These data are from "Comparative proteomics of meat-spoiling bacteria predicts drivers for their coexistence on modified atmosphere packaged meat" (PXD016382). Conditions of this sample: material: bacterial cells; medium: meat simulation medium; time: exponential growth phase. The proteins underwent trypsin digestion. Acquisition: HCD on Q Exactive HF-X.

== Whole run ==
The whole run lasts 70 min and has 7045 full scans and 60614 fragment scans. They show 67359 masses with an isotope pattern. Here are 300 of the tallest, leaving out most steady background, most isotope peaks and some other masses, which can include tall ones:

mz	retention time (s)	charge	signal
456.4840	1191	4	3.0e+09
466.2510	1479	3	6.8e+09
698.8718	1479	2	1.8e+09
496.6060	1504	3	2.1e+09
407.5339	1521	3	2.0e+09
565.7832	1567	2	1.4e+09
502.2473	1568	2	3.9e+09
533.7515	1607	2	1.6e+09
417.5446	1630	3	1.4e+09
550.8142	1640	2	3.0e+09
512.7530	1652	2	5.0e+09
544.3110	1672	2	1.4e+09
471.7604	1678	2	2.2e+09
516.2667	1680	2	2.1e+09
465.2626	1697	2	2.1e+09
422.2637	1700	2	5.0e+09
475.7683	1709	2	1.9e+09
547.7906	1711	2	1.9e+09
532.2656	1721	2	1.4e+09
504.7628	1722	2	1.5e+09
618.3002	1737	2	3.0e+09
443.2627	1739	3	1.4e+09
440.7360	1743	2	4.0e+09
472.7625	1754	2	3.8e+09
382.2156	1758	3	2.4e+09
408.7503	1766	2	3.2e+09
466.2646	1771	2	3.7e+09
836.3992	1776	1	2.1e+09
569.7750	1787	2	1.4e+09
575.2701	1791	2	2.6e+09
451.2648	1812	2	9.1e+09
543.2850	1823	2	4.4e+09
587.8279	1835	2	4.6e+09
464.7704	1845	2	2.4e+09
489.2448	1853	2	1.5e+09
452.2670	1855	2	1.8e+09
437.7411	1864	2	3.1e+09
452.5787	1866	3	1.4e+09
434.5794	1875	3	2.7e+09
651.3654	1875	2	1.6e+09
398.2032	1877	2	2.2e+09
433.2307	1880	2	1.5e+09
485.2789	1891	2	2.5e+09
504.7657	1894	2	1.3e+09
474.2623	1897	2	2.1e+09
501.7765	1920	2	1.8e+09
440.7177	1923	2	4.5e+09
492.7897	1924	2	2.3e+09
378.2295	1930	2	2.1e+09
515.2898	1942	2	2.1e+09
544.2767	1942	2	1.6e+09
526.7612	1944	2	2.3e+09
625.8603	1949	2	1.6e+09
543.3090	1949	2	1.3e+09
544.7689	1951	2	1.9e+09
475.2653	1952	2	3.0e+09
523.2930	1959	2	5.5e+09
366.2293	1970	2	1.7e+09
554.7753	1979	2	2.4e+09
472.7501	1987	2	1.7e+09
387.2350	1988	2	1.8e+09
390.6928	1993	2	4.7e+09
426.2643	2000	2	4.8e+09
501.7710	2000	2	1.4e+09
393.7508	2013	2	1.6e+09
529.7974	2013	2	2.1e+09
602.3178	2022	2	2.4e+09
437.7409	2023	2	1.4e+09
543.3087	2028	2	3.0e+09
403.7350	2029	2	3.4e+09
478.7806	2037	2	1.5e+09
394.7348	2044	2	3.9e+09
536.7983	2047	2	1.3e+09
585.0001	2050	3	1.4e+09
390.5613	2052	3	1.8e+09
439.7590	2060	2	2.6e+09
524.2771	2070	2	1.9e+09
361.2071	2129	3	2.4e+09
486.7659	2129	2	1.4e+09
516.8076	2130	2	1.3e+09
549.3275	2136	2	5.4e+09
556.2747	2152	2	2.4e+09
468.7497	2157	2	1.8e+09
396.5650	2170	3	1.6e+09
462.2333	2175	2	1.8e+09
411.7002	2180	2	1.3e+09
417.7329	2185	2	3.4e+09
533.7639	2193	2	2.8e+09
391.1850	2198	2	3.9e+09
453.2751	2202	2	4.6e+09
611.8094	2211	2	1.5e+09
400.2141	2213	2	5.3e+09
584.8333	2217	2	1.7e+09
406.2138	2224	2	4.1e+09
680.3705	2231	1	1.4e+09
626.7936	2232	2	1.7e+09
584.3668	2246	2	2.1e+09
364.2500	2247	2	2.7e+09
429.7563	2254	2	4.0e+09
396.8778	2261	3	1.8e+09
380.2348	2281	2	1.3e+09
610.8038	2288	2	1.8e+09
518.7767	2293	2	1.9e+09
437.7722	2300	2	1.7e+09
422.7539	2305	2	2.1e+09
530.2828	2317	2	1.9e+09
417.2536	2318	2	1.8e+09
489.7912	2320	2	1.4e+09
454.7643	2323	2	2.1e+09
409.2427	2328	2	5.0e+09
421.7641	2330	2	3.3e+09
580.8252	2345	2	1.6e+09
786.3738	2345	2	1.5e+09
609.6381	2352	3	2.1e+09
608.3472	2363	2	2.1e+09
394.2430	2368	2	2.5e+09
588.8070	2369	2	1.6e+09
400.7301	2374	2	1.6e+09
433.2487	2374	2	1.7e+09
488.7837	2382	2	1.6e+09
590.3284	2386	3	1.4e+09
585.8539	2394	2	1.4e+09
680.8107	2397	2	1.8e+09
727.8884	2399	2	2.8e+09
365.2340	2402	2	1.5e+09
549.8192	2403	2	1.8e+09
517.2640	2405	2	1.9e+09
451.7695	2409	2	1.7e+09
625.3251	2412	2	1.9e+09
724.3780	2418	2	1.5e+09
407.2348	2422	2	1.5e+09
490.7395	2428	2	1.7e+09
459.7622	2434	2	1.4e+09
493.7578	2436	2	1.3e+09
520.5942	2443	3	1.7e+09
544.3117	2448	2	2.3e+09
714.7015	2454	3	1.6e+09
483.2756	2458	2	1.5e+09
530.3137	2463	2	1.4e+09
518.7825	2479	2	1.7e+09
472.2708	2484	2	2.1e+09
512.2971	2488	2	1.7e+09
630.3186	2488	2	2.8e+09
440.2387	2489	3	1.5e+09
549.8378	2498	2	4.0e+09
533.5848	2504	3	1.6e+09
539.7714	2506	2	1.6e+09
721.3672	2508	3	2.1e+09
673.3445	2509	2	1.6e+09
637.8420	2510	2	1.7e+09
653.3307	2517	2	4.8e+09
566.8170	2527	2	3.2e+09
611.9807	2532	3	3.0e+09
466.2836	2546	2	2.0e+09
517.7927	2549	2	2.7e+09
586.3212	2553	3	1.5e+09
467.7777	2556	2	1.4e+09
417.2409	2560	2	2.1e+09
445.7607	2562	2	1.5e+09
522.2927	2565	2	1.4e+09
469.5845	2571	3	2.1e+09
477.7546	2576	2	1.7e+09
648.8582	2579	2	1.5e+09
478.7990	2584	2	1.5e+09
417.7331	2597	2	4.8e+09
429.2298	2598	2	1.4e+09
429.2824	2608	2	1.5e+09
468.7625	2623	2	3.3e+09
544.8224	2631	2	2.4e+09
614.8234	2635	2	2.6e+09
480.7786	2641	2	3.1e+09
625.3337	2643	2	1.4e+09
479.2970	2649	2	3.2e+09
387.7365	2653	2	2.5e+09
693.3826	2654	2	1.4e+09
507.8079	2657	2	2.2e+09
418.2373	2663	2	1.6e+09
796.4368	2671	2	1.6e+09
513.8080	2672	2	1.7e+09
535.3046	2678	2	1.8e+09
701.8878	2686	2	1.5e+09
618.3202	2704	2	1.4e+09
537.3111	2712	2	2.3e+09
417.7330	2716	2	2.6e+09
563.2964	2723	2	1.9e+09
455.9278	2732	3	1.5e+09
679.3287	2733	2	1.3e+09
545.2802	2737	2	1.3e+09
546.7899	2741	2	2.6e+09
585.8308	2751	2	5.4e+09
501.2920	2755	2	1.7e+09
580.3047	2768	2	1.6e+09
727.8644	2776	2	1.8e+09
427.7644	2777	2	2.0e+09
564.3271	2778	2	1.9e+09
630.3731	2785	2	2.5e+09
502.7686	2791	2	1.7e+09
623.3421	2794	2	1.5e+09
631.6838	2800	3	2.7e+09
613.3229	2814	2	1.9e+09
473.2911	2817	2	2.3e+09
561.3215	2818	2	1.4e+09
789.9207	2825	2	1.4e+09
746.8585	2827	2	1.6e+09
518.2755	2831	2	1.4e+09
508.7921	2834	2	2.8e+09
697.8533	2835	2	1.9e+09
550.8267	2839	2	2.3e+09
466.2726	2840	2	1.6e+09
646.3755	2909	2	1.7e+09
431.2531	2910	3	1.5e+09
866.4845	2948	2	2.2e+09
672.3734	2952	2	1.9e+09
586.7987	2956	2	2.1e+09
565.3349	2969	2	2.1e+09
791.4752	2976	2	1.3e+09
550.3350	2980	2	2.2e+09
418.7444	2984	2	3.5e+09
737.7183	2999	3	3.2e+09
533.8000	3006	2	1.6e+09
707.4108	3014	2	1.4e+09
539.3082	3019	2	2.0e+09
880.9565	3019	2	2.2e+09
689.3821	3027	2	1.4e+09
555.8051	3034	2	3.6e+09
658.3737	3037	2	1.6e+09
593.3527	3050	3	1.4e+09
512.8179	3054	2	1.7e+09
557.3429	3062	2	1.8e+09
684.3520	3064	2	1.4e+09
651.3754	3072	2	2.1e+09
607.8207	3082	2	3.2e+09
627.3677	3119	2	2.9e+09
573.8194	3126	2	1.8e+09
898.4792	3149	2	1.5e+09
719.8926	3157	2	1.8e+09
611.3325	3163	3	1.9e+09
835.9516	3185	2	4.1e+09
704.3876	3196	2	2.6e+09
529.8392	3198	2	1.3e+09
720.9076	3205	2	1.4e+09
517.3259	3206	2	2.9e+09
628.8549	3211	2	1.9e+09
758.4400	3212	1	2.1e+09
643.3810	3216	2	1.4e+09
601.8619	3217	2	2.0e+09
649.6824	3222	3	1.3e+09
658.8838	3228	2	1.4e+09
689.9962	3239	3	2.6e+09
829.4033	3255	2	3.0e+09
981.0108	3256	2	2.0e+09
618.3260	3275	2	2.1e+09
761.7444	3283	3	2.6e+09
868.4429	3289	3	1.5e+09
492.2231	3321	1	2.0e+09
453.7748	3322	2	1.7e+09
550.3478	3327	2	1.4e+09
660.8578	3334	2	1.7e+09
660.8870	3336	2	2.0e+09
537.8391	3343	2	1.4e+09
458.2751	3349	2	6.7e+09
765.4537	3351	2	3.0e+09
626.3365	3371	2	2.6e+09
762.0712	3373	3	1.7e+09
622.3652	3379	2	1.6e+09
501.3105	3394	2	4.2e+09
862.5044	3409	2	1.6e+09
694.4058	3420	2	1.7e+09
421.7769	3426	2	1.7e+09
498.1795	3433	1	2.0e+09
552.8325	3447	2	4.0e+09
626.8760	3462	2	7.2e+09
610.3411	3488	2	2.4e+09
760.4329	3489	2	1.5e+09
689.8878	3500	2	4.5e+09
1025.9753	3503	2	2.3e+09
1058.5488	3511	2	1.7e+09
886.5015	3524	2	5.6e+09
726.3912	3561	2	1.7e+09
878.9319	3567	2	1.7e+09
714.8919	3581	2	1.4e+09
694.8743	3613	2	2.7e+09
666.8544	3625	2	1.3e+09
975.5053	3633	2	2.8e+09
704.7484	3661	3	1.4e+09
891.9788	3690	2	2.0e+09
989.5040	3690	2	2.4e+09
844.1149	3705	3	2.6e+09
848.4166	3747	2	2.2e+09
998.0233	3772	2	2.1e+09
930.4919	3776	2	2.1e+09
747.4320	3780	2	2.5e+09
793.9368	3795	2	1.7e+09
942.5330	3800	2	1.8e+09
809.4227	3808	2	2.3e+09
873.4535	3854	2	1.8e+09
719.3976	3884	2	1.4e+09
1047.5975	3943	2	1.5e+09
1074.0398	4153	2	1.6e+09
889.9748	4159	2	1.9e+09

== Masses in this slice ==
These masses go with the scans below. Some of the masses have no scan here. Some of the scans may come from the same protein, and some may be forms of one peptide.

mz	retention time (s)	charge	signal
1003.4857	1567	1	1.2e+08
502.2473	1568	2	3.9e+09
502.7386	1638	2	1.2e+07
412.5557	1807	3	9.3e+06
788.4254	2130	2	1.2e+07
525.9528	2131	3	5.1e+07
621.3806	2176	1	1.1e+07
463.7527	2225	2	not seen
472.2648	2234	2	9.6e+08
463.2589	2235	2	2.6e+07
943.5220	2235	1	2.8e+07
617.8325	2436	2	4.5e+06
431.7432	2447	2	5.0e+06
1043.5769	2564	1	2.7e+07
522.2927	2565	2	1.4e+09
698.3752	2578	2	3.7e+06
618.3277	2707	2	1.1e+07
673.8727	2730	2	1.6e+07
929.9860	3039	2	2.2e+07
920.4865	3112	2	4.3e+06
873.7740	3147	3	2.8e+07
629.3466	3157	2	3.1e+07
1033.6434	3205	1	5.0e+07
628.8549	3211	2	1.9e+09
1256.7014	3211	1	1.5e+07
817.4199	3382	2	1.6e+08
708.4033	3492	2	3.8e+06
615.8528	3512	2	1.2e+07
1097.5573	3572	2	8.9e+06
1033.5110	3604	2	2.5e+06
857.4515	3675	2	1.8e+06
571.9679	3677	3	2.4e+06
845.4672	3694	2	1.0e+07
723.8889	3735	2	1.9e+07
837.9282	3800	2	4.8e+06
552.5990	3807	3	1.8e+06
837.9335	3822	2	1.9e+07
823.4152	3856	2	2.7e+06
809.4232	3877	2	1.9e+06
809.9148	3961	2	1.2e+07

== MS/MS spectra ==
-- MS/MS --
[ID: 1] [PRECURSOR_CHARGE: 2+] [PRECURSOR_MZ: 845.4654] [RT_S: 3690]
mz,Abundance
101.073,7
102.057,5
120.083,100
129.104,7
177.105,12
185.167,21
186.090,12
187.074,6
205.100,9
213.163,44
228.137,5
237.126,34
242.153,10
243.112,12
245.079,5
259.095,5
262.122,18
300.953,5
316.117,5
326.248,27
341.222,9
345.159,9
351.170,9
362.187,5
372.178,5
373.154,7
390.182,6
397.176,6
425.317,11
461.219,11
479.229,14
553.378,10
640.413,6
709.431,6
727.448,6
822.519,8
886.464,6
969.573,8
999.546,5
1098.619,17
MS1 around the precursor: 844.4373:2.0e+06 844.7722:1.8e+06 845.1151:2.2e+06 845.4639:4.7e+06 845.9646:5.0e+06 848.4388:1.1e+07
Possible sequences:
  LVIVQSSIEEIQGGFA | very strong
Peak annotations: 101.073 (immonium Q), 102.057 (immonium E), 120.083 (immonium F), 177.105 (int. GF-CO), 185.167 (a2+), 186.090 (int. QG), 205.100 (int. GF), 213.163 (b2+), 228.137 (int. VQ), 237.126 (y2+), 242.153 (int. IQ), 243.112 (int. QGG), 259.095 (int. EE), 262.122 (int. GGF), 326.248 (b3+), 341.222 (int. IVQ), 351.170 (y4+), 372.178 (int. IEE), 390.182 (int. QGGF), 425.317 (b4+), 479.229 (y5+), 553.378 (b5+), 640.413 (b6+), 709.431 (b7-H2O+), 727.448 (b7+), 822.519 (b8-H2O+), 969.573 (b9+), 1098.619 (b10+)

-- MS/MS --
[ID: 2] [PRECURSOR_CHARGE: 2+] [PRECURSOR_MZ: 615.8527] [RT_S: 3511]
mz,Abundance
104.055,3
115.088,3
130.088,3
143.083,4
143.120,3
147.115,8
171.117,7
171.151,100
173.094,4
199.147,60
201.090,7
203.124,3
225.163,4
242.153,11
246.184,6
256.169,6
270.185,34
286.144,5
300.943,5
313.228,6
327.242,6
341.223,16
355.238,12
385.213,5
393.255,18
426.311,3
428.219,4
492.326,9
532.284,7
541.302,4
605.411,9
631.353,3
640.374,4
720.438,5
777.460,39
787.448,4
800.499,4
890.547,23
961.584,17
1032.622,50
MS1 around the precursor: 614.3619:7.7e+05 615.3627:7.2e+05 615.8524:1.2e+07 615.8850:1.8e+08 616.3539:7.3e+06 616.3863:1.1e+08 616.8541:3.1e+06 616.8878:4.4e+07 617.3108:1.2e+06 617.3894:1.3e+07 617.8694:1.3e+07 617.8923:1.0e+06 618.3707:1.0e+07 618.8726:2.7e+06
Possible sequences:
  AEMVDALIAAVK | very weak
Peak annotations: 104.055 (immonium M), 130.088 (y1-NH3+), 147.115 (y1+), 173.094 (a2+), 201.090 (b2+), 246.184 (y2+), 800.499 (y8+)

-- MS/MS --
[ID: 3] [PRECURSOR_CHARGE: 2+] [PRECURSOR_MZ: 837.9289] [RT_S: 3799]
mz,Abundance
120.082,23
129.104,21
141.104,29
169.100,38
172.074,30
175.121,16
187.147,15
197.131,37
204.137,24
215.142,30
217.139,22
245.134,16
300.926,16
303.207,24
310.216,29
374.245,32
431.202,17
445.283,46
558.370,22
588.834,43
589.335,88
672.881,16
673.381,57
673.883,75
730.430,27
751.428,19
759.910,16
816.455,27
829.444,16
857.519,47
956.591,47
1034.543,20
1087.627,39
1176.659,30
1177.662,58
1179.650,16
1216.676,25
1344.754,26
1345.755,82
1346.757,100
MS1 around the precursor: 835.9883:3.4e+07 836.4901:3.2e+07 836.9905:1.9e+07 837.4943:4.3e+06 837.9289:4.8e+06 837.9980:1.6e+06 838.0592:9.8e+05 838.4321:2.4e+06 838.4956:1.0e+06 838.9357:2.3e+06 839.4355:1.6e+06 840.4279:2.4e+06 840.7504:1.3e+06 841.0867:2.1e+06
Possible sequences: unknown

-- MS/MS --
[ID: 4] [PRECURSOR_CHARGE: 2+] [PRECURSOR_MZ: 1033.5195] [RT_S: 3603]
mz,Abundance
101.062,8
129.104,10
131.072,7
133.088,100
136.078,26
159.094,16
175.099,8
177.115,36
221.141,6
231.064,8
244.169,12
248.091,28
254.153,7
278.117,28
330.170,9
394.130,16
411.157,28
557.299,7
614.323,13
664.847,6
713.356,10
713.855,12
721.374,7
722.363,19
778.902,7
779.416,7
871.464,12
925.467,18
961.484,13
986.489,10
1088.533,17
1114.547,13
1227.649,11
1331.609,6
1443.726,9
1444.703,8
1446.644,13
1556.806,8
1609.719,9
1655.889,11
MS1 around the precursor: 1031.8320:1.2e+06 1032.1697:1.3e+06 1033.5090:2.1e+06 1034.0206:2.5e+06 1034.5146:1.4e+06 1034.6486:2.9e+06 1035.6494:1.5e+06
Possible sequences:
  KADLESNIDQLTDLVYND | very strong
Peak annotations: 136.078 (immonium Y), 231.064 (y2-NH3+), 248.091 (y2+), 330.170 (int. LES), 394.130 (y3-NH3+), 411.157 (y3+), 557.299 (b5+), 614.323 (b11++), 664.847 (b12++), 713.356 (b13-H2O++), 713.855 (b13-NH3++), 722.363 (b13++), 778.902 (b14++), 871.464 (b8+), 986.489 (b9+), 1114.547 (b10+), 1227.649 (b11+), 1443.726 (b13+), 1556.806 (b14+), 1655.889 (b15+)

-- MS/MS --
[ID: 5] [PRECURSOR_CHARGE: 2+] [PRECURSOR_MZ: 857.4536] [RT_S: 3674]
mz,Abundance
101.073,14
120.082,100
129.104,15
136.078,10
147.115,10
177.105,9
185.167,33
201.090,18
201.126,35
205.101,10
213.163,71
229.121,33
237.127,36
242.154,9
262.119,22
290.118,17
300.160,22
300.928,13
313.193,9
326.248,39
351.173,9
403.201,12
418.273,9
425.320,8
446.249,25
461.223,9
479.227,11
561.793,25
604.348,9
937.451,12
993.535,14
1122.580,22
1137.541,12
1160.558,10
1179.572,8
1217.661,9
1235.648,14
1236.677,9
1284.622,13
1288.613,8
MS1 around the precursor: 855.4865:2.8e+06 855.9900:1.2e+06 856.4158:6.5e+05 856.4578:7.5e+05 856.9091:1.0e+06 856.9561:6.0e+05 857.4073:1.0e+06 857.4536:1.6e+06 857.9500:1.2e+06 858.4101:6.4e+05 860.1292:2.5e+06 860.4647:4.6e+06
Compared with scan 1, this peptide measures about 23.98 Da heavier. The peaks in common include scan 1's b2+, b3+, b4+, y2+, y4+ and y5+. Moved by the same mass: that scan's b9+ to 993.535, b10+ to 1122.580.
Possible sequences:
  LVIVQSSIEEIQGGFA with an aluminium ion in place of three protons (+23.958 Da) (unlocalised) | strong
Peak annotations: 101.073 (immonium Q), 120.082 (immonium F), 177.105 (int. GF-CO), 185.167 (a2+), 201.126 (int. SI), 205.101 (int. GF), 213.163 (b2+), 237.127 (y2+), 242.154 (int. IQ), 326.248 (b3+), 351.173 (y4+), 425.320 (b4+), 479.227 (y5+), 993.535 (b9+), 1122.580 (b10+), 1217.661 (b11-H2O+), 1235.648 (b11+)

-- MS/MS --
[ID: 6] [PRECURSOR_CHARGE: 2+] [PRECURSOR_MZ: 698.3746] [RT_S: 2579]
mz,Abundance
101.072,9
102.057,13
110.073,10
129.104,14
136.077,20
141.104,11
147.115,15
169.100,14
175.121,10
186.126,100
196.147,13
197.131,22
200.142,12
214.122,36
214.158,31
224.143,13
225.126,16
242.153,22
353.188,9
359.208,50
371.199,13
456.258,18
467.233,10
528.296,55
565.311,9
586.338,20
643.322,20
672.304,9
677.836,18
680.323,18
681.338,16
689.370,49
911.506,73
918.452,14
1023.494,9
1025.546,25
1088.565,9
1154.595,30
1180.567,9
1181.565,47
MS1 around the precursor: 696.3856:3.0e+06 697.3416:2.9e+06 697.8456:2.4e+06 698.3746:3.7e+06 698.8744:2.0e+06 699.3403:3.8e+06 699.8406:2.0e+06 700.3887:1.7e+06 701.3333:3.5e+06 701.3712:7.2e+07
Possible sequences:
  QLENPDINIPSR | very strong
Peak annotations: 101.072 (a1+), 102.057 (immonium E), 175.121 (y1+), 214.158 (a2+), 224.143 (b2-H2O+), 225.126 (b2-NH3+), 242.153 (b2+), 353.188 (b3-H2O+), 359.208 (y3+), 371.199 (b3+), 456.258 (y8++), 467.233 (b4-H2O+), 586.338 (y5+), 689.370 (p-H2O++), 911.506 (y8+), 1025.546 (y9+), 1154.595 (y10+)

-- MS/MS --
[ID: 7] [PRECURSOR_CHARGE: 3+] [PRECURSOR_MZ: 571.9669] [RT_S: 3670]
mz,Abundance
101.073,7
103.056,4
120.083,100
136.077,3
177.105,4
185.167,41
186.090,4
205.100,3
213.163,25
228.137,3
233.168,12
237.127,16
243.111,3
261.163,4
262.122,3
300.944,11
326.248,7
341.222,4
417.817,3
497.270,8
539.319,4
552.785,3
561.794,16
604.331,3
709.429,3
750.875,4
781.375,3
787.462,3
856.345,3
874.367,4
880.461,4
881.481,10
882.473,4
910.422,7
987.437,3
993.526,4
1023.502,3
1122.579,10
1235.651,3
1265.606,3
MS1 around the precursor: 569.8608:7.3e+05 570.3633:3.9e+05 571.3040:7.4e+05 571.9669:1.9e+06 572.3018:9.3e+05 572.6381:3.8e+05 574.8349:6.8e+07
The same neutral mass as scan 5, at another charge and at about the same time. Shared peaks include scan 5's b2+, b3+, b9+, b10+, b11+ and y2+.
Possible sequences:
  LVIVQSSIEEIQGGFA with an aluminium ion in place of three protons (+23.958 Da); the site is not settled | strong
Peak annotations: 101.073 (immonium Q), 120.083 (immonium F), 177.105 (int. GF-CO), 185.167 (a2+), 186.090 (int. QG), 205.100 (int. GF), 213.163 (b2+), 228.137 (int. VQ), 237.127 (y2+), 243.111 (int. QGG), 262.122 (int. GGF), 326.248 (b3+), 341.222 (int. IVQ), 709.429 (b7-H2O+), 856.345 (y8-H2O+), 874.367 (y8+), 987.437 (y9+), 993.526 (b9+), 1122.579 (b10+), 1235.651 (b11+)

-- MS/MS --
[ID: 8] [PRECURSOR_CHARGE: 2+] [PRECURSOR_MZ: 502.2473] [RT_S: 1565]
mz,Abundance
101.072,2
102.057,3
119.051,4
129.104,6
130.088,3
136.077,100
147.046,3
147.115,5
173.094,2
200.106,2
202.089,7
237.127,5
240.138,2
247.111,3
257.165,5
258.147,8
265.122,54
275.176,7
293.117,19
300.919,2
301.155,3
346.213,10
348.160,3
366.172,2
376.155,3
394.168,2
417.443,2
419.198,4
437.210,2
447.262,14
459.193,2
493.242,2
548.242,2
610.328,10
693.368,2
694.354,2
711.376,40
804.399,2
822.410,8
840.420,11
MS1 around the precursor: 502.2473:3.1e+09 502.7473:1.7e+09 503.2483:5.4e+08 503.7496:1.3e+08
Possible sequences:
  YETYTAQK | very strong
Peak annotations: 101.072 (immonium Q), 102.057 (immonium E), 129.104 (y1-H2O+), 130.088 (y1-NH3+), 136.077 (immonium Y), 147.115 (y1+), 173.094 (int. TA), 200.106 (int. AQ), 257.165 (y2-H2O+), 258.147 (y2-NH3+), 265.122 (a2+), 275.176 (y2+), 293.117 (b2+), 301.155 (int. TAQ), 346.213 (y3+), 366.172 (a3+), 376.155 (b3-H2O+), 394.168 (b3+), 437.210 (int. TYTA), 447.262 (y4+), 493.242 (p-H2O++), 610.328 (y5+), 693.368 (y6-H2O+), 694.354 (y6-NH3+), 711.376 (y6+), 822.410 (y7-H2O+), 840.420 (y7+)

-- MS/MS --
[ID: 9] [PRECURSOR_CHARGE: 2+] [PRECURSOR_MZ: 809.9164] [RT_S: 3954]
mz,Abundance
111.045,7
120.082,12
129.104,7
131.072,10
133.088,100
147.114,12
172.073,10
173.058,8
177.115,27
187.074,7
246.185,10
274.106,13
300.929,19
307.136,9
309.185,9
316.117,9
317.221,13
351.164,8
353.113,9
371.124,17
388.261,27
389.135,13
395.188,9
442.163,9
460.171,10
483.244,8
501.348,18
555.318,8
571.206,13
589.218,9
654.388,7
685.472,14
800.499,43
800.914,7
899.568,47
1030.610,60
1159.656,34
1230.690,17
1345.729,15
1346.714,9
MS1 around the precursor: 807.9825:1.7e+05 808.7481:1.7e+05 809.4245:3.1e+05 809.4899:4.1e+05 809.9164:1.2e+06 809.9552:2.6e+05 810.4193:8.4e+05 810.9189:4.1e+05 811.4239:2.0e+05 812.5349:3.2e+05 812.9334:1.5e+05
Possible sequences:
  GN[Deamidated]TDAEMVDALIAAVK | strong
Peak annotations: 129.104 (y1-H2O+), 147.114 (y1+), 173.058 (b2+), 187.074 (int. DA), 246.185 (y2+), 274.106 (b3+), 316.117 (int. DAE), 317.221 (y3+), 371.124 (b4-H2O+), 388.261 (y4+), 389.135 (b4+), 442.163 (b5-H2O+), 460.171 (b5+), 501.348 (y5+), 571.206 (b6-H2O+), 589.218 (b6+), 685.472 (y7+), 800.499 (y8+), 800.914 (p-H2O++), 899.568 (y9+), 1030.610 (y10+), 1159.656 (y11+), 1230.690 (y12+), 1345.729 (y13+)

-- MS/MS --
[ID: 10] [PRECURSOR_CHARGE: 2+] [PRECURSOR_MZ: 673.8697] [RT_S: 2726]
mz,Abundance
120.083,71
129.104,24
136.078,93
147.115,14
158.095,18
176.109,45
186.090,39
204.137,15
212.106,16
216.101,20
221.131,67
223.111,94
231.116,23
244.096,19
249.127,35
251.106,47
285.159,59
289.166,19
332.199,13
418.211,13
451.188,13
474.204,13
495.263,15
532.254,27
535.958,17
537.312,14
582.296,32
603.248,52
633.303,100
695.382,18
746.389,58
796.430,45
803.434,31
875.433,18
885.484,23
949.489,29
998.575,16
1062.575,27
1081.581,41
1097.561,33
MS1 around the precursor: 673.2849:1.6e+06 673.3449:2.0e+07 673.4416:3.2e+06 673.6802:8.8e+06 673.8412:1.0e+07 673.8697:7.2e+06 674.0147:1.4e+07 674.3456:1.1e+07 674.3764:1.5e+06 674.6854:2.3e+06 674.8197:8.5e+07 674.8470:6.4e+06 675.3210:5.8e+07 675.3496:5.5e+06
Possible sequences: unidentified

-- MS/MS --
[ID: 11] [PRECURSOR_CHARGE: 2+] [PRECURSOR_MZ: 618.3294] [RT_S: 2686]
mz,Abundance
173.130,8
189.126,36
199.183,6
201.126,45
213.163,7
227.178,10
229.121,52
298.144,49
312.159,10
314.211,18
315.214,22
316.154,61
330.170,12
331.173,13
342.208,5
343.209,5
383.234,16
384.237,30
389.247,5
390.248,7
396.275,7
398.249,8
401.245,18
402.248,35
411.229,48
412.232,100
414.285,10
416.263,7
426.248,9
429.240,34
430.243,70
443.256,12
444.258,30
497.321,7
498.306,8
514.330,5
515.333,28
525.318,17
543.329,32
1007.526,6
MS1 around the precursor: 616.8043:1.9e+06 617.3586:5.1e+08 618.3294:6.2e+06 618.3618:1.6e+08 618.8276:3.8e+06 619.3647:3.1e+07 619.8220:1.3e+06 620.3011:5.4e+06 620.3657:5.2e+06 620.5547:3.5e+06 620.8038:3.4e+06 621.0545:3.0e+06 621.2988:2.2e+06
Possible sequences: none found

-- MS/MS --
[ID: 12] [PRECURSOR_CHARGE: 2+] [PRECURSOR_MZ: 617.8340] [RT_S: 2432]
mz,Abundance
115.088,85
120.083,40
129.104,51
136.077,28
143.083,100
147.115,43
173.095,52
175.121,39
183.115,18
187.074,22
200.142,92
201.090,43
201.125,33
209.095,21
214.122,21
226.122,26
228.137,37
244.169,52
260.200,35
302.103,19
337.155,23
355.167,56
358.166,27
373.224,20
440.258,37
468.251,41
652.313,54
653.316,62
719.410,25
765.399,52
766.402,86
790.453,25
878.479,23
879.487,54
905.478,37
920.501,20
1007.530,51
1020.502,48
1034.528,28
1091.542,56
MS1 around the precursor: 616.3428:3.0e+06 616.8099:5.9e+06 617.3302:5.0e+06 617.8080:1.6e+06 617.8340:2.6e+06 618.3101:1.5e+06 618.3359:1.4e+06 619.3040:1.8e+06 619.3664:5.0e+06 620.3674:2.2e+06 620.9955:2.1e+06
Possible sequences:
  NLSNVQVMTTK | strong
Peak annotations: 147.115 (y1+), 200.142 (a2+), 228.137 (b2+), 920.501 (y8+), 1007.530 (y9+)

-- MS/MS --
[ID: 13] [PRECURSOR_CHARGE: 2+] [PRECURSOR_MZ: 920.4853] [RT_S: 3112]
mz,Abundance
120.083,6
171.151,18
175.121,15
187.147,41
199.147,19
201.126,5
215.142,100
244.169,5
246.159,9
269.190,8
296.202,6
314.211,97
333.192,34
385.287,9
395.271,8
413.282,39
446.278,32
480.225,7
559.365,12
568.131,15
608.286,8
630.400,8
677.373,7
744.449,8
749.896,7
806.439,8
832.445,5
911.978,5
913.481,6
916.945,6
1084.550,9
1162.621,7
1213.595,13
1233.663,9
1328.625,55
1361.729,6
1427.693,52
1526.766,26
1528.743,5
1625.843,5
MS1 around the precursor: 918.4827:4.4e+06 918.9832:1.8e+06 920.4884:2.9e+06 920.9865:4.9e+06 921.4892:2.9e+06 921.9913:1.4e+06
Possible sequences:
  TLVVVDED[Dehydrated]NENAILSAR | weak
  TLVVVDEDNE[Dehydrated]NAILSAR | very weak
Localization is not certain.
Peak annotations, assuming the first: 171.151 (int. VV-CO), 175.121 (y1+), 187.147 (a2+), 199.147 (int. VV), 201.126 (int. LS), 215.142 (b2+), 246.159 (y2+), 296.202 (b3-H2O+), 314.211 (b3+), 333.192 (y3+), 385.287 (a4+), 395.271 (b4-H2O+), 413.282 (b4+), 446.278 (y4+), 559.365 (y5+), 630.400 (y6+), 744.449 (y7+), 911.978 (p-NH3++), 1084.550 (y10+), 1213.595 (y11+), 1328.625 (y12+), 1427.693 (y13+), 1526.766 (y14+), 1625.843 (y15+)

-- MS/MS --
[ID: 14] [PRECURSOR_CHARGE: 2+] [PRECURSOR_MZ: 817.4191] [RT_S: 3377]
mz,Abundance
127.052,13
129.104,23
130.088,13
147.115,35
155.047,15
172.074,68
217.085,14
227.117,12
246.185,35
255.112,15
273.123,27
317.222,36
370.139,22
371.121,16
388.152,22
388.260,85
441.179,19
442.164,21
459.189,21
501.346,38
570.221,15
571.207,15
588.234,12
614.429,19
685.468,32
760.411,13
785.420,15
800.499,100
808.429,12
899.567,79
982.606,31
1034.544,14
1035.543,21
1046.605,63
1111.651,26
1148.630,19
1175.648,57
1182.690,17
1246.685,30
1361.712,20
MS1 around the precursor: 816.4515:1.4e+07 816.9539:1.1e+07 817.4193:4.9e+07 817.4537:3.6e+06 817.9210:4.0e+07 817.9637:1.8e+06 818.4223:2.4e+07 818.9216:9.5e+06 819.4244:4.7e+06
Relative to scan 9, this peptide measures about 15.01 Da heavier. Recurring here: that scan's y1+, y2+, y3+, y4+, y5+, y7+, y8+ and y9+.
Possible sequences:
  GNTDAEM[Oxidation]VDALIAAVK | very strong
Peak annotations: 129.104 (y1-H2O+), 130.088 (y1-NH3+), 147.115 (y1+), 155.047 (b2-NH3+), 172.074 (b2+), 217.085 (int. TD), 246.185 (y2+), 255.112 (b3-H2O+), 273.123 (b3+), 317.222 (y3+), 370.139 (b4-H2O+), 371.121 (b4-NH3+), 388.152 (b4+), 388.260 (y4+), 441.179 (b5-H2O+), 442.164 (b5-NH3+), 459.189 (b5+), 501.346 (y5+), 570.221 (b6-H2O+), 571.207 (b6-NH3+), 588.234 (b6+), 614.429 (y6+), 685.468 (y7+), 785.420 (p-CH4SO++), 800.499 (y8+), 899.567 (y9+), 982.606 (y10-CH4SO+), 1046.605 (y10+), 1111.651 (y11-CH4SO+), 1175.648 (y11+), 1182.690 (y12-CH4SO+), 1246.685 (y12+), 1361.712 (y13+)

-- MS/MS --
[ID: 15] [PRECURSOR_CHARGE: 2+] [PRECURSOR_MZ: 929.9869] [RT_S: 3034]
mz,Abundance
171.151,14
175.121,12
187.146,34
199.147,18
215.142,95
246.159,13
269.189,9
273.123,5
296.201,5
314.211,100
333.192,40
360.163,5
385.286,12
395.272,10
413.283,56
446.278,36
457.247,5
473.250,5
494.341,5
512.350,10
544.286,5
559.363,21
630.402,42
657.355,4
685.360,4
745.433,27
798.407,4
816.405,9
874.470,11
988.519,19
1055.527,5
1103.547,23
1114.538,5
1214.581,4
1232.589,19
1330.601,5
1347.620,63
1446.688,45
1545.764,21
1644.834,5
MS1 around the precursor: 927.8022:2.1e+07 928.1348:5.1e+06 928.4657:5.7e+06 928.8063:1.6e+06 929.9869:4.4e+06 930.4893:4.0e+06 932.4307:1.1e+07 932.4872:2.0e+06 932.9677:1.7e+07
Possible sequences:
  TLVVVDEDNEN[Deamidated]AILSAR | very strong
Peak annotations: 171.151 (int. VV-CO), 175.121 (y1+), 187.146 (a2+), 199.147 (int. VV), 215.142 (b2+), 246.159 (y2+), 296.201 (b3-H2O+), 314.211 (b3+), 333.192 (y3+), 385.286 (a4+), 395.272 (b4-H2O+), 413.283 (b4+), 446.278 (y4+), 494.341 (b5-H2O+), 512.350 (b5+), 559.363 (y5+), 630.402 (y6+), 745.433 (y7+), 874.470 (y8+), 988.519 (y9+), 1103.547 (y10+), 1114.538 (b10+), 1214.581 (y11-H2O+), 1232.589 (y11+), 1330.601 (y12-NH3+), 1347.620 (y12+), 1446.688 (y13+), 1545.764 (y14+), 1644.834 (y15+)

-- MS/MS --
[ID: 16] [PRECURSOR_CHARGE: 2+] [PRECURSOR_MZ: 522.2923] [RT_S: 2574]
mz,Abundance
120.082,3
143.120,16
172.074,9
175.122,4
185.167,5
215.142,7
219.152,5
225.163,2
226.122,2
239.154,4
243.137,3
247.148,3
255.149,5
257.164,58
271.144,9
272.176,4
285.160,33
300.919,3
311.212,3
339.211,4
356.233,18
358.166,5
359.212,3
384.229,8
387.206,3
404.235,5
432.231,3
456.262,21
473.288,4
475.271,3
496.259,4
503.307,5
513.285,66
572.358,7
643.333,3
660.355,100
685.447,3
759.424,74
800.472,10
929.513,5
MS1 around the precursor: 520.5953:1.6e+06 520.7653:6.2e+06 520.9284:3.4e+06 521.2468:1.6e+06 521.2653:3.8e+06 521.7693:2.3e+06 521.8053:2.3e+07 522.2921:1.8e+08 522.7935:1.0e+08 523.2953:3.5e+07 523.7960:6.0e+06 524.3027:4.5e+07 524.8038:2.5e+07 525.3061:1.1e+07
Possible sequences:
  GGGIVFGPSPR | very strong
Peak annotations: 120.082 (immonium F), 172.074 (b3+), 175.122 (y1+), 219.152 (int. VF-CO), 247.148 (int. VF), 255.149 (y2-NH3+), 257.164 (a4+), 272.176 (y2+), 285.160 (b4+), 356.233 (a5+), 359.212 (y3+), 384.229 (b5+), 456.262 (y4+), 496.259 (y5-NH3+), 513.285 (y5+), 643.333 (y6-NH3+), 660.355 (y6+), 759.424 (y7+)

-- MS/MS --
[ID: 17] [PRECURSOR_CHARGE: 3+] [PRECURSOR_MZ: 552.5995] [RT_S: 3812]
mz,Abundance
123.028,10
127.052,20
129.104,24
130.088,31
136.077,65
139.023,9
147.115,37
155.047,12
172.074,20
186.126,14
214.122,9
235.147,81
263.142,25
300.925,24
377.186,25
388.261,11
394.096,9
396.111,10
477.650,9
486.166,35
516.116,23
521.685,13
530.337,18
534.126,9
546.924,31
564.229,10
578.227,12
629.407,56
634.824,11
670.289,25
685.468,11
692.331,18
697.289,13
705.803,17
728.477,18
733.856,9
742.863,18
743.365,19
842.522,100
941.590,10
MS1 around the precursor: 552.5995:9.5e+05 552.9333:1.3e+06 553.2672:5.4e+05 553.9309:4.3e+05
Possible sequences:
  GNTDAEMVDALIAAVK with a calcium ion in place of two protons (+37.947 Da); the site is not settled | weak
Peak annotations: 129.104 (y1-H2O+), 130.088 (y1-NH3+), 147.115 (y1+), 155.047 (b2-NH3+), 172.074 (b2+), 388.261 (y4+), 546.924 (p-NH3+++), 634.824 (y12++), 685.468 (y7+), 733.856 (y14-H2O++), 742.863 (y14++), 743.365 (y14++ 13C)

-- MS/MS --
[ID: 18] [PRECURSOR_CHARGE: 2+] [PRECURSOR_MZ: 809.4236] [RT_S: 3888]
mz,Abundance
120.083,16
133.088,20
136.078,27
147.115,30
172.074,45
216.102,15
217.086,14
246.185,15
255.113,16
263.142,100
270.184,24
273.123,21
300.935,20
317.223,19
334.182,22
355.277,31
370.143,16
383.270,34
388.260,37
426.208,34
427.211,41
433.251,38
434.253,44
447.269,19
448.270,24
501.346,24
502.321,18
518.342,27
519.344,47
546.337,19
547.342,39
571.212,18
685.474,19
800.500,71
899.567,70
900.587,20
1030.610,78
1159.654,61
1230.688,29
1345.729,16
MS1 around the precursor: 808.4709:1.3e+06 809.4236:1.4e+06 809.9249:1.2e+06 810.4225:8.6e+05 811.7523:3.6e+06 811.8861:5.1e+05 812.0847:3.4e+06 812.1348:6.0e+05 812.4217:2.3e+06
Against scan 9, the neutral mass is about 0.99 Da lighter. Recurring here: that scan's y5+, y7+, y8+, y9+, y10+, y11+, y12+ and y13+. Shifted by that mass: that scan's b2+ to 172.074, b3+ to 273.123.
Possible sequences:
  GNTDAEMVDALIAAVK | very strong
Peak annotations: 147.115 (y1+), 172.074 (b2+), 216.102 (int. NT), 217.086 (int. TD), 246.185 (y2+), 255.113 (b3-H2O+), 273.123 (b3+), 317.223 (y3+), 370.143 (b4-H2O+), 388.260 (y4+), 501.346 (y5+), 571.212 (b6-NH3+), 685.474 (y7+), 800.500 (y8+), 899.567 (y9+), 1030.610 (y10+), 1159.654 (y11+), 1230.688 (y12+), 1345.729 (y13+)

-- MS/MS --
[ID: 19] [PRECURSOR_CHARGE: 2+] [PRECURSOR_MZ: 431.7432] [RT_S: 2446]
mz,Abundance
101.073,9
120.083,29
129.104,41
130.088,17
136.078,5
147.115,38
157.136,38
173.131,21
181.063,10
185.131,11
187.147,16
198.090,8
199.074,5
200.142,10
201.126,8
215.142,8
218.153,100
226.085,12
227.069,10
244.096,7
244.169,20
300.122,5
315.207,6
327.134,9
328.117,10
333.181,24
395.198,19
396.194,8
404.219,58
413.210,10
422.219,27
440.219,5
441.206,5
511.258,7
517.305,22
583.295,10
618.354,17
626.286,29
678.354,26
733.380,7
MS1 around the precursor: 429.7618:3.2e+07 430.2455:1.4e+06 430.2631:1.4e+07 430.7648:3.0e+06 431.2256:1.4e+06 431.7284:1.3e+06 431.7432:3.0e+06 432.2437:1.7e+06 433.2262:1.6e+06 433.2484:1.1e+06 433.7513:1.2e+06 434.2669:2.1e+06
Possible sequences:
  ALSFEAPK | strong
Peak annotations: 120.083 (immonium F), 129.104 (y1-H2O+), 130.088 (y1-NH3+), 147.115 (y1+), 157.136 (a2+), 185.131 (b2+), 244.169 (y2+), 315.207 (y3+), 678.354 (y6+)

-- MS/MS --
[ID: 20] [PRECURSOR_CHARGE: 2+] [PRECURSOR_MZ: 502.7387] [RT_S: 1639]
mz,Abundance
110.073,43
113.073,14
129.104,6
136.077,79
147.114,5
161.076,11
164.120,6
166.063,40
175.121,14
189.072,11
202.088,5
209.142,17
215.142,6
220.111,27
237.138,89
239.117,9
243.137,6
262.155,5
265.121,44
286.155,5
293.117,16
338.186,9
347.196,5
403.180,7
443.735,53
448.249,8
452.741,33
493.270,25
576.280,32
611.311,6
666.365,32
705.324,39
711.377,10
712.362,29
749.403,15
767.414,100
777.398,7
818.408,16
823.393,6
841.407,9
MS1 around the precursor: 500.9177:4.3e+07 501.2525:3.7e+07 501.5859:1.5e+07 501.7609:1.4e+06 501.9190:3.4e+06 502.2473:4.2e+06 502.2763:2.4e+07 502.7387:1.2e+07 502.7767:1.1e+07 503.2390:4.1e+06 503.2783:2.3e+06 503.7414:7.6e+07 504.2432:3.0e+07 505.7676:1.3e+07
Relative to scan 8, this peptide measures about 0.98 Da heavier. Recurring here: scan 8's b2+ and y1+. Shifted by that mass: scan 8's y3+ to 347.196, y4+ to 448.249, y5+ to 611.311, y6+ to 712.362, y7+ to 841.407.
Possible sequences:
  YETYTAQ[Deamidated]K | strong
Peak annotations: 129.104 (y1-H2O+), 136.077 (immonium Y), 147.114 (y1+), 265.121 (a2+), 293.117 (b2+), 347.196 (y3+), 448.249 (y4+), 611.311 (y5+), 712.362 (y6+), 823.393 (y7-H2O+), 841.407 (y7+)

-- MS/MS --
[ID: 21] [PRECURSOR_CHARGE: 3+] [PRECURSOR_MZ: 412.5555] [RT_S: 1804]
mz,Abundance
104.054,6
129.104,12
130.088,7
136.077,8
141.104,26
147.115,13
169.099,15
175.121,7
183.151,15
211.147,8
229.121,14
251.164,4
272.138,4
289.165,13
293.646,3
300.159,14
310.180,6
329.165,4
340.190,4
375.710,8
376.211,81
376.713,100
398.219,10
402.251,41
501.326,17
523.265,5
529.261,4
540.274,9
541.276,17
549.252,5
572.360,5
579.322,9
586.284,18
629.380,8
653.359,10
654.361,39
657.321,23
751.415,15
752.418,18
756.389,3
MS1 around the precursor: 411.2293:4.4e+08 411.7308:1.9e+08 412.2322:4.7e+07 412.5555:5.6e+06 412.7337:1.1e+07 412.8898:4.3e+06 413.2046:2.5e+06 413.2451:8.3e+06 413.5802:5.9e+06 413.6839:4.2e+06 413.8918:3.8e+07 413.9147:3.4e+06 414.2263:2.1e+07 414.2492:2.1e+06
Possible sequences:
  N[Deamidated]LSNVQVMTTK | weak
Peak annotations: 104.054 (immonium M), 129.104 (y1-H2O+), 130.088 (y1-NH3+), 147.115 (y1+), 229.121 (b2+), 529.261 (b5+), 579.322 (y5+), 657.321 (b6+), 756.389 (b7+)

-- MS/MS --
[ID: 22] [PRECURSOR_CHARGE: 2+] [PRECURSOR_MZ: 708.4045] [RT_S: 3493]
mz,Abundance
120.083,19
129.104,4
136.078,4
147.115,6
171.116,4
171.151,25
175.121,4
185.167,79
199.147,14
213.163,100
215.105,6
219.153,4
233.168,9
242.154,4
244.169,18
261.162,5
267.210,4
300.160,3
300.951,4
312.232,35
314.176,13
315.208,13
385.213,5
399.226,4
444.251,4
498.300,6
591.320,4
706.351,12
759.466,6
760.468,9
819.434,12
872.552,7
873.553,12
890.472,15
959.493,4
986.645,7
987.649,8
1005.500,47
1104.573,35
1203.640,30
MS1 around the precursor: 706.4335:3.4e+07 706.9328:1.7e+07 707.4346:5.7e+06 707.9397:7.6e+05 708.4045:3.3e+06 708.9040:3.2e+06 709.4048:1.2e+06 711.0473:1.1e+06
Relative to scan 19, this peptide measures about 553.32 Da heavier. Shared peaks include scan 19's y1+, y2+ and y3+.
Possible sequences:
  LVVVDALS[Formyl]FEAPK | strong
Peak annotations: 120.083 (immonium F), 129.104 (y1-H2O+), 147.115 (y1+), 171.151 (int. VV-CO), 185.167 (a2+), 199.147 (int. VV), 213.163 (b2+), 215.105 (int. VD), 244.169 (y2+), 300.160 (int. DAL), 312.232 (b3+), 314.176 (int. VVD), 315.208 (y3+), 385.213 (int. VVDA), 399.226 (int. VDAL), 444.251 (y4+), 591.320 (y5+), 706.351 (y6+), 819.434 (y7+), 890.472 (y8+), 1005.500 (y9+), 1104.573 (y10+), 1203.640 (y11+)

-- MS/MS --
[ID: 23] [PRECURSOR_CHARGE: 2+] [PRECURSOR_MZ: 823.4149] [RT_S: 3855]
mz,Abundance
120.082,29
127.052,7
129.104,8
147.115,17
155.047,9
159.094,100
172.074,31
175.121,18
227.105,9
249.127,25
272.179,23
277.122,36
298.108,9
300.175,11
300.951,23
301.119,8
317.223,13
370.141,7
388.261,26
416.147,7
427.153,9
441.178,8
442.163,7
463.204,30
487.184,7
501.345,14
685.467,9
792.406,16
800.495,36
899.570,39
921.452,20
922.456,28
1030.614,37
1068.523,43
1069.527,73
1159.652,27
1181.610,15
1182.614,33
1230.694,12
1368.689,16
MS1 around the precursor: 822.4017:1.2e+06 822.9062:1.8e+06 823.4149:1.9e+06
Relative to scan 18, the neutral mass is about 27.98 Da heavier. Shared peaks include that scan's y4+, y5+, y7+, y8+, y9+, y10+, y11+ and y12+.
Possible sequences:
  GNT[Formyl]DAEMVDALIAAVK | strong
Peak annotations: 129.104 (y1-H2O+), 147.115 (y1+), 155.047 (b2-NH3+), 172.074 (b2+), 301.119 (b3+), 317.223 (y3+), 388.261 (y4+), 416.147 (b4+), 487.184 (b5+), 501.345 (y5+), 685.467 (y7+), 800.495 (y8+), 899.570 (y9+), 1030.614 (y10+), 1159.652 (y11+), 1230.694 (y12+)

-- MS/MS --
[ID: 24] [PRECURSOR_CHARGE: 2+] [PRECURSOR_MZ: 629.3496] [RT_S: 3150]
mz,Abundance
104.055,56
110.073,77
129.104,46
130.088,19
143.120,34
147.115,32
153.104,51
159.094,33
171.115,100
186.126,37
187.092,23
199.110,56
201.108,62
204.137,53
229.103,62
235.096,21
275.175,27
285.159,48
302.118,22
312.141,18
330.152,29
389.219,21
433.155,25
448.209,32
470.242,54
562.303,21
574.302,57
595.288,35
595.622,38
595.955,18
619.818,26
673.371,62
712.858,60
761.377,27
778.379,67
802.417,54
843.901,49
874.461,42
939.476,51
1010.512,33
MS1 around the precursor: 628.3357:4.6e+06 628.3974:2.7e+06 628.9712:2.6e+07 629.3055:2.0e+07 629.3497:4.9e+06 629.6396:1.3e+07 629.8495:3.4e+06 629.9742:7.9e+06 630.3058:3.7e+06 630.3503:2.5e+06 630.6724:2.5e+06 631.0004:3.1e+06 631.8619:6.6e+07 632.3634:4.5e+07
Possible sequences:
  GINVLDVVN[Deamidated]ADK | strong
Peak annotations: 129.104 (y1-H2O+), 130.088 (y1-NH3+), 143.120 (a2+), 147.115 (y1+), 153.104 (b2-H2O+), 171.115 (b2+), 285.159 (b3+), 448.209 (y4+), 761.377 (y7+), 874.461 (y8+)

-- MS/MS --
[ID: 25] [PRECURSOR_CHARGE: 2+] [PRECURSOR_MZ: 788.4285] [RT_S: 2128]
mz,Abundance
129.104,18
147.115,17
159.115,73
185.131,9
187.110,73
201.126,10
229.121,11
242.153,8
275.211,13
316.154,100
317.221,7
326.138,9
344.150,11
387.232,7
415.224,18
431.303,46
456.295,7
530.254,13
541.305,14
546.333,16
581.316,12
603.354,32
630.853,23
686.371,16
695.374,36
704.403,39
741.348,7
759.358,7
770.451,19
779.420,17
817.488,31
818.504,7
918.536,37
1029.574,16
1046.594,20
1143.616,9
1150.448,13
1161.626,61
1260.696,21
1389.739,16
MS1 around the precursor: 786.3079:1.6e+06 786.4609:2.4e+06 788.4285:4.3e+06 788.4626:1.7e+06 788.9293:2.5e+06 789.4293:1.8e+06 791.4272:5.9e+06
Possible sequences:
  SVEVDQTLTGN[Deamidated]GVKK | very strong
Peak annotations: 129.104 (y1-H2O+), 147.115 (y1+), 159.115 (a2+), 187.110 (b2+), 201.126 (int. VE-CO), 229.121 (int. VE), 275.211 (y2+), 316.154 (b3+), 326.138 (int. EVD-H2O), 344.150 (int. EVD), 387.232 (a4+), 415.224 (b4+), 431.303 (y4+), 530.254 (b5+), 546.333 (y5+), 581.316 (y11++), 603.354 (y6+), 630.853 (y12++), 686.371 (y13-H2O++), 695.374 (y13++), 704.403 (y7+), 741.348 (b7-H2O+), 759.358 (b7+), 779.420 (p-H2O++), 817.488 (y8+), 918.536 (y9+), 1029.574 (y10-NH3+), 1046.594 (y10+), 1143.616 (y11-H2O+), 1161.626 (y11+), 1260.696 (y12+), 1389.739 (y13+)

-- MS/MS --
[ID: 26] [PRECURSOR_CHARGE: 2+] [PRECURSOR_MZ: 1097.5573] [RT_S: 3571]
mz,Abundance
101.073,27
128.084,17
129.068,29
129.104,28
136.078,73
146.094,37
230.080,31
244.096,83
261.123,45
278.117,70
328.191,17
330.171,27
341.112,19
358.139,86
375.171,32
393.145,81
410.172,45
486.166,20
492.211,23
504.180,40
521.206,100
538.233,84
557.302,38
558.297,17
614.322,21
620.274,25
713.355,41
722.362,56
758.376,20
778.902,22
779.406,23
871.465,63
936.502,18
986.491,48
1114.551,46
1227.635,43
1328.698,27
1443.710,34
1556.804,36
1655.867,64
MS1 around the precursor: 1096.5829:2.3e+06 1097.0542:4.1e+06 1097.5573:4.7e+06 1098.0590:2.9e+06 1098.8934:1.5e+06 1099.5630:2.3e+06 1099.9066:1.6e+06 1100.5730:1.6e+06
Compared with scan 4, this peptide measures about 128.08 Da heavier. Shared peaks include that scan's b10+, b11+, b11++, b13+, b13++, b14+, b14++ and b15+.
Possible sequences:
  KADLESNIDQLTDLVYNDQ | moderate
  KADLESNIDQLTDLVYDNQ | very weak
Two adjacent residues could be the other way round.
Peak annotations, assuming the first: 101.073 (immonium Q), 129.068 (y1-H2O+), 136.078 (immonium Y), 230.080 (int. ND), 244.096 (y2-H2O+), 278.117 (int. YN), 328.191 (int. DLV), 330.171 (int. LES), 358.139 (y3-H2O+), 393.145 (int. YND), 521.206 (y4-H2O+), 557.302 (b5+), 614.322 (b11++), 620.274 (y5-H2O+), 713.355 (b13-H2O++), 722.362 (b13++), 758.376 (b7+), 778.902 (b14++), 779.406 (b14++ 13C), 871.465 (b8+), 986.491 (b9+), 1114.551 (b10+), 1227.635 (b11+), 1328.698 (b12+), 1443.710 (b13+), 1556.804 (b14+), 1655.867 (b15+)

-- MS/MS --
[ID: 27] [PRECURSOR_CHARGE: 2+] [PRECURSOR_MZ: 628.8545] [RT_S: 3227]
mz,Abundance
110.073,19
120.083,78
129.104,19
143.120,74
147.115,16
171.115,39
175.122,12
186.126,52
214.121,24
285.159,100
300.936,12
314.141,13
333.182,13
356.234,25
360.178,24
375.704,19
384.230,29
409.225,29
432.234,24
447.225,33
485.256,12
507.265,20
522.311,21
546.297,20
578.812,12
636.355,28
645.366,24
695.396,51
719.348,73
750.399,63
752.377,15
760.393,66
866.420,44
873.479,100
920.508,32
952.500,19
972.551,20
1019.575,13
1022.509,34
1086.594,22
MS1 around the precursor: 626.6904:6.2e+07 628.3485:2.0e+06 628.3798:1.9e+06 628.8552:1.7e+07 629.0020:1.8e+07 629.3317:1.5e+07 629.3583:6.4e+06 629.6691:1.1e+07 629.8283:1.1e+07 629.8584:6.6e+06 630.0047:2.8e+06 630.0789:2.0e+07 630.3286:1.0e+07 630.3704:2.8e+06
Compared with scan 24, this peptide measures about 0.99 Da lighter. The peaks in common include scan 24's b2+, b3+ and y1+. Shifted by that mass: scan 24's y4+ to 447.225, y7+ to 760.393, y8+ to 873.479.
Possible sequences:
  GINVLDVVNADK | very strong
Peak annotations: 129.104 (y1-H2O+), 143.120 (a2+), 147.115 (y1+), 171.115 (b2+), 186.126 (int. NV-CO), 214.121 (int. NV), 285.159 (b3+), 333.182 (y3+), 356.234 (a4+), 384.230 (b4+), 447.225 (y4+), 546.297 (y5+), 645.366 (y6+), 760.393 (y7+), 873.479 (y8+), 972.551 (y9+), 1086.594 (y10+)
Likely co-fragmented peptide: HTGILNNLGVFPDTMQK/3 at m/z 629.00, with 409.225 (b4+), 507.265 (y4+), 522.311 (b5+), 636.355 (b6+), 719.348 (y6+), 750.399 (b7+), 866.420 (y7+), 920.508 (b9+), 1019.575 (b10+), 1022.509 (y9+)

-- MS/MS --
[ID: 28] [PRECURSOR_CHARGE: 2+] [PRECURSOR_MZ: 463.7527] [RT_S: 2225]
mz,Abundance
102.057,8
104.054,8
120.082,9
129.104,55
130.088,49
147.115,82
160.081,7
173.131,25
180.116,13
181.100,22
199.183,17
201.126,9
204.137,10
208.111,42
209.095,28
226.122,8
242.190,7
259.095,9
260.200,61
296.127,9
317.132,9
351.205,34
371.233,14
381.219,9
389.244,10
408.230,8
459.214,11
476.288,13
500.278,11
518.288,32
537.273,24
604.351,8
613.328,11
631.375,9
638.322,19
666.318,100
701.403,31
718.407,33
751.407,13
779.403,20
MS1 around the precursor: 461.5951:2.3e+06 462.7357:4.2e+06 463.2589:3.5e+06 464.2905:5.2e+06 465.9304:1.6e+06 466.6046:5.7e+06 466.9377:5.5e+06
Possible sequences:
  [Gln->pyro-Glu]-QPSLEEIK | very strong
Peak annotations: 102.057 (immonium E), 129.104 (y1-H2O+), 130.088 (y1-NH3+), 147.115 (y1+), 173.131 (int. SL-CO), 181.100 (a2+), 201.126 (int. SL), 209.095 (b2+), 242.190 (y2-H2O+), 259.095 (int. EE), 260.200 (y2+), 296.127 (b3+), 371.233 (y3-H2O+), 389.244 (y3+), 408.230 (y7++), 459.214 (int. SLEE), 500.278 (y4-H2O+), 518.288 (y4+), 631.375 (y5+), 718.407 (y6+)

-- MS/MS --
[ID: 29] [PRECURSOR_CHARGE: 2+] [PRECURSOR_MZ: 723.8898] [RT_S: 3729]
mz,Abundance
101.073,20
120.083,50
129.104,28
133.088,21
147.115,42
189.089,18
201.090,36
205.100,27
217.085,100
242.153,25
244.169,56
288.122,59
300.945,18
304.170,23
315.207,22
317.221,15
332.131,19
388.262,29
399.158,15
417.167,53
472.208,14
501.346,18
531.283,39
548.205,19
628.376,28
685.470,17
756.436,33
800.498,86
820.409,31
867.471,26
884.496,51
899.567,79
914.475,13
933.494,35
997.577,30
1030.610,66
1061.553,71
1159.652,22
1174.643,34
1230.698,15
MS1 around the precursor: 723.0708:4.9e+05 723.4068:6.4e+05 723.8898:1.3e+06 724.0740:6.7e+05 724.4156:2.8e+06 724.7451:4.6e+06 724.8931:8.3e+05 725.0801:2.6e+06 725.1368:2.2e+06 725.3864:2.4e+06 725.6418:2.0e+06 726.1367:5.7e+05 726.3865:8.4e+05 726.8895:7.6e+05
Relative to scan 18, this peptide measures about 171.07 Da lighter. Recurring here: that scan's y4+, y5+, y7+, y8+, y9+, y10+, y11+ and y12+.
Possible sequences:
  TDAEMVDALIAAVK | very strong
Peak annotations: 129.104 (y1-H2O+), 147.115 (y1+), 189.089 (a2+), 201.090 (int. AE), 217.085 (b2+), 242.153 (int. AAV), 288.122 (b3+), 317.221 (y3+), 332.131 (int. AEM), 388.262 (y4+), 399.158 (b4-H2O+), 417.167 (b4+), 501.346 (y5+), 548.205 (b5+), 685.470 (y7+), 800.498 (y8+), 899.567 (y9+), 1030.610 (y10+), 1159.652 (y11+), 1230.698 (y12+)

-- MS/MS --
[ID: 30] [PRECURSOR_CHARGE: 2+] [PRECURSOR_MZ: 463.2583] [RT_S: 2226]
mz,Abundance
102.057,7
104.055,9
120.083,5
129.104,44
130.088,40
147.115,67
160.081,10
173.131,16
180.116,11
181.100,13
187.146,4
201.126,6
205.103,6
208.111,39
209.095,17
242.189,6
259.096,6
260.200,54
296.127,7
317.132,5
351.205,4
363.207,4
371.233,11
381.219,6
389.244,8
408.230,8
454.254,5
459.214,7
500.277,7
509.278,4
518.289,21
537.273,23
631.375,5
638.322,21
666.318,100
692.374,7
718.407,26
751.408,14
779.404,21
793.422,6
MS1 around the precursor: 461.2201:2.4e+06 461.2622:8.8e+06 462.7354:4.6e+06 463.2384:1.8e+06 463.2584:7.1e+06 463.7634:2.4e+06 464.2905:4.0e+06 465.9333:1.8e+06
Possible sequences:
  QPS[Dehydrated]LEEIK | very weak
Peak annotations: 102.057 (immonium E), 129.104 (y1-H2O+), 130.088 (y1-NH3+), 147.115 (y1+), 208.111 (b2-H2O+), 209.095 (b2-NH3+), 242.189 (y2-H2O+), 259.096 (int. EE), 260.200 (y2+), 371.233 (y3-H2O+), 389.244 (y3+), 408.230 (b4+), 454.254 (p-H2O++), 500.277 (y4-H2O+), 509.278 (a5+), 518.289 (y4+), 537.273 (b5+), 631.375 (y5+), 638.322 (a6+), 666.318 (b6+), 751.408 (a7+), 779.404 (b7+)

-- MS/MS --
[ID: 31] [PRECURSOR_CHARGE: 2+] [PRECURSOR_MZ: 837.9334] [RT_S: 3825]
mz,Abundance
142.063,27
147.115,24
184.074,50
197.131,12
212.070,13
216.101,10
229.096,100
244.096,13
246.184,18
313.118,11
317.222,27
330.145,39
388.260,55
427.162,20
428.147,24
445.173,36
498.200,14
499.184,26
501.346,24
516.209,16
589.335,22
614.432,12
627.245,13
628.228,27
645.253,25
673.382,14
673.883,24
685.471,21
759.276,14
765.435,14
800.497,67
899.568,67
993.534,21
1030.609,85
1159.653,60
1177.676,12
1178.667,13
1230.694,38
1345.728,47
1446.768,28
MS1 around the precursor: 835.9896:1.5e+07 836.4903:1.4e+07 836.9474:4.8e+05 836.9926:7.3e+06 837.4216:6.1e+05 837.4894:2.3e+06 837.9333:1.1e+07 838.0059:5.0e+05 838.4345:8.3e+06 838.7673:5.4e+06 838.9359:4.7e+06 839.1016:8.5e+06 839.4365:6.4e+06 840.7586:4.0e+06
Possible sequences: no reliable match

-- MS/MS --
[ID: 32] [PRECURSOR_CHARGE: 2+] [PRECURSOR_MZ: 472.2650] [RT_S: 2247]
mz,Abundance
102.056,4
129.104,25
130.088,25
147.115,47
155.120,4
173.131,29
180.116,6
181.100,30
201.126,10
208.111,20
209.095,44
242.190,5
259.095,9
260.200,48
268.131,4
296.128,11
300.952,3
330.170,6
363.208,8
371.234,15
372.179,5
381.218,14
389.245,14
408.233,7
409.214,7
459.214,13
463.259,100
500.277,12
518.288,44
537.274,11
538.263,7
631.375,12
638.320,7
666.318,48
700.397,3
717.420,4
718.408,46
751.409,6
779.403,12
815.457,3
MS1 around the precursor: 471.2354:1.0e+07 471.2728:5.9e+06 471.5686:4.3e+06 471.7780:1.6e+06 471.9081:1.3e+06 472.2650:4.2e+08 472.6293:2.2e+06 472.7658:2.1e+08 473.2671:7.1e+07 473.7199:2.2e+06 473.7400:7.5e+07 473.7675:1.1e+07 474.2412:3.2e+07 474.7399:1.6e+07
Against scan 28, the neutral mass is about 17.02 Da heavier. Shared peaks include scan 28's y1+, y2+, y3+, y4+, y5+, y6+ and y7++.
Possible sequences:
  QPSLEEIK | very strong
Peak annotations: 102.056 (immonium E), 129.104 (y1-H2O+), 130.088 (y1-NH3+), 147.115 (y1+), 173.131 (int. SL-CO), 201.126 (int. SL), 208.111 (b2-H2O+), 209.095 (b2-NH3+), 242.190 (y2-H2O+), 259.095 (int. EE), 260.200 (y2+), 296.128 (b3-NH3+), 330.170 (int. SLE), 371.234 (y3-H2O+), 372.179 (int. LEE), 389.245 (y3+), 408.233 (y7++), 409.214 (b4-NH3+), 459.214 (int. SLEE), 463.259 (p-H2O++), 500.277 (y4-H2O+), 518.288 (y4+), 537.274 (b5-H2O+), 538.263 (b5-NH3+), 631.375 (y5+), 666.318 (b6-H2O+), 700.397 (y6-H2O+), 718.408 (y6+), 779.403 (b7-H2O+), 815.457 (y7+)

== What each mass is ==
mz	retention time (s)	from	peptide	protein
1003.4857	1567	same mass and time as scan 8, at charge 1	YETYTAQK	adhE
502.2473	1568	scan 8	YETYTAQK	adhE
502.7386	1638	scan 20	YETYTAQ[Deamidated]K	adhE
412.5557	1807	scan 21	N[Deamidated]LSNVQVMTTK (uncertain)	rplD, if the peptide is right
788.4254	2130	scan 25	SVEVDQTLTGN[Deamidated]GVKK	adhE
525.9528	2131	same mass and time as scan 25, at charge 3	SVEVDQTLTGN[Deamidated]GVKK	adhE
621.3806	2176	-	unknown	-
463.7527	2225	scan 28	[Gln->pyro-Glu]-QPSLEEIK	adhE
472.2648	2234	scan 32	QPSLEEIK	adhE
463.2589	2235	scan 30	QPS[Dehydrated]LEEIK (only a guess)	adhE, if the peptide is right
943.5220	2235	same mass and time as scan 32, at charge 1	QPSLEEIK	adhE
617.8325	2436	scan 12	NLSNVQVMTTK	rplD
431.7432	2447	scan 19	ALSFEAPK	rplD
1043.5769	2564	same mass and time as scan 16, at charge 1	GGGIVFGPSPR	rplD
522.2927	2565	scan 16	GGGIVFGPSPR	rplD
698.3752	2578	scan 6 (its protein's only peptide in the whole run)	QLENPDINIPSR	Uncharacterized protein (A0A9Q3SVK9) (rests on one peptide)
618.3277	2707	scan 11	unknown	-
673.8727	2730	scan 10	unknown	-
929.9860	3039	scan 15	TLVVVDEDNEN[Deamidated]AILSAR	rplD
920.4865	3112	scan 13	TLVVVDED[Dehydrated]NENAILSAR (site uncertain)	rplD
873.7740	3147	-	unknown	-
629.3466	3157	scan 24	GINVLDVVN[Deamidated]ADK	rplD
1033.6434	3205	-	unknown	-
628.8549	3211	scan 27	GINVLDVVNADK	rplD
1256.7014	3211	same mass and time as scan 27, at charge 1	GINVLDVVNADK	rplD
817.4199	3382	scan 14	GNTDAEM[Oxidation]VDALIAAVK	adhE
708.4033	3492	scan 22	LVVVDALS[Formyl]FEAPK	rplD
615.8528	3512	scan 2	AEMVDALIAAVK (only a guess)	adhE, if the peptide is right
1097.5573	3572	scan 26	KADLESNIDQLTDLVYNDQ (uncertain)	adhE, if the peptide is right
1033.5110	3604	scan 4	KADLESNIDQLTDLVYND	adhE
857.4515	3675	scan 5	LVIVQSSIEEIQGGFA plus an aluminium ion in place of three protons (+23.958 Da), site not determined	rplD
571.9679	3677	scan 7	LVIVQSSIEEIQGGFA with an aluminium ion in place of three protons (+23.958 Da); the site is not settled	rplD
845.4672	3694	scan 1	LVIVQSSIEEIQGGFA	rplD
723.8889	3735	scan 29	TDAEMVDALIAAVK	adhE
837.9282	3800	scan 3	unknown	-
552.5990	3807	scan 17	GNTDAEMVDALIAAVK with a calcium ion in place of two protons (+37.947 Da) (unlocalised) (only a guess)	adhE, if the peptide is right
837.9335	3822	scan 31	unknown	-
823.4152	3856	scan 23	GNT[Formyl]DAEMVDALIAAVK	adhE
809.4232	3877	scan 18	GNTDAEMVDALIAAVK	adhE
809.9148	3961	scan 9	GN[Deamidated]TDAEMVDALIAAVK	adhE

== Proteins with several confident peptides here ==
- Scans 1, 5, 7, 12, 13, 15, 16, 19, 22, 24 and 27: 7 peptides of Large ribosomal subunit protein uL4 (rplD, A0A9Q3SWW0). These scans cover residues 85-95, 123-135 and 152-207 of its 207 residues. Scan 21 may belong here too.
- Scans 4, 8, 9, 14, 18, 20, 23, 25, 28, 29 and 32: 6 peptides of Aldehyde-alcohol dehydrogenase (adhE, A0A9Q3SXY5). These scans cover residues 806-813, 826-841, 846-877 and 886-893 of its 900 residues. Scans 2, 17, 26 and 30 may belong here too.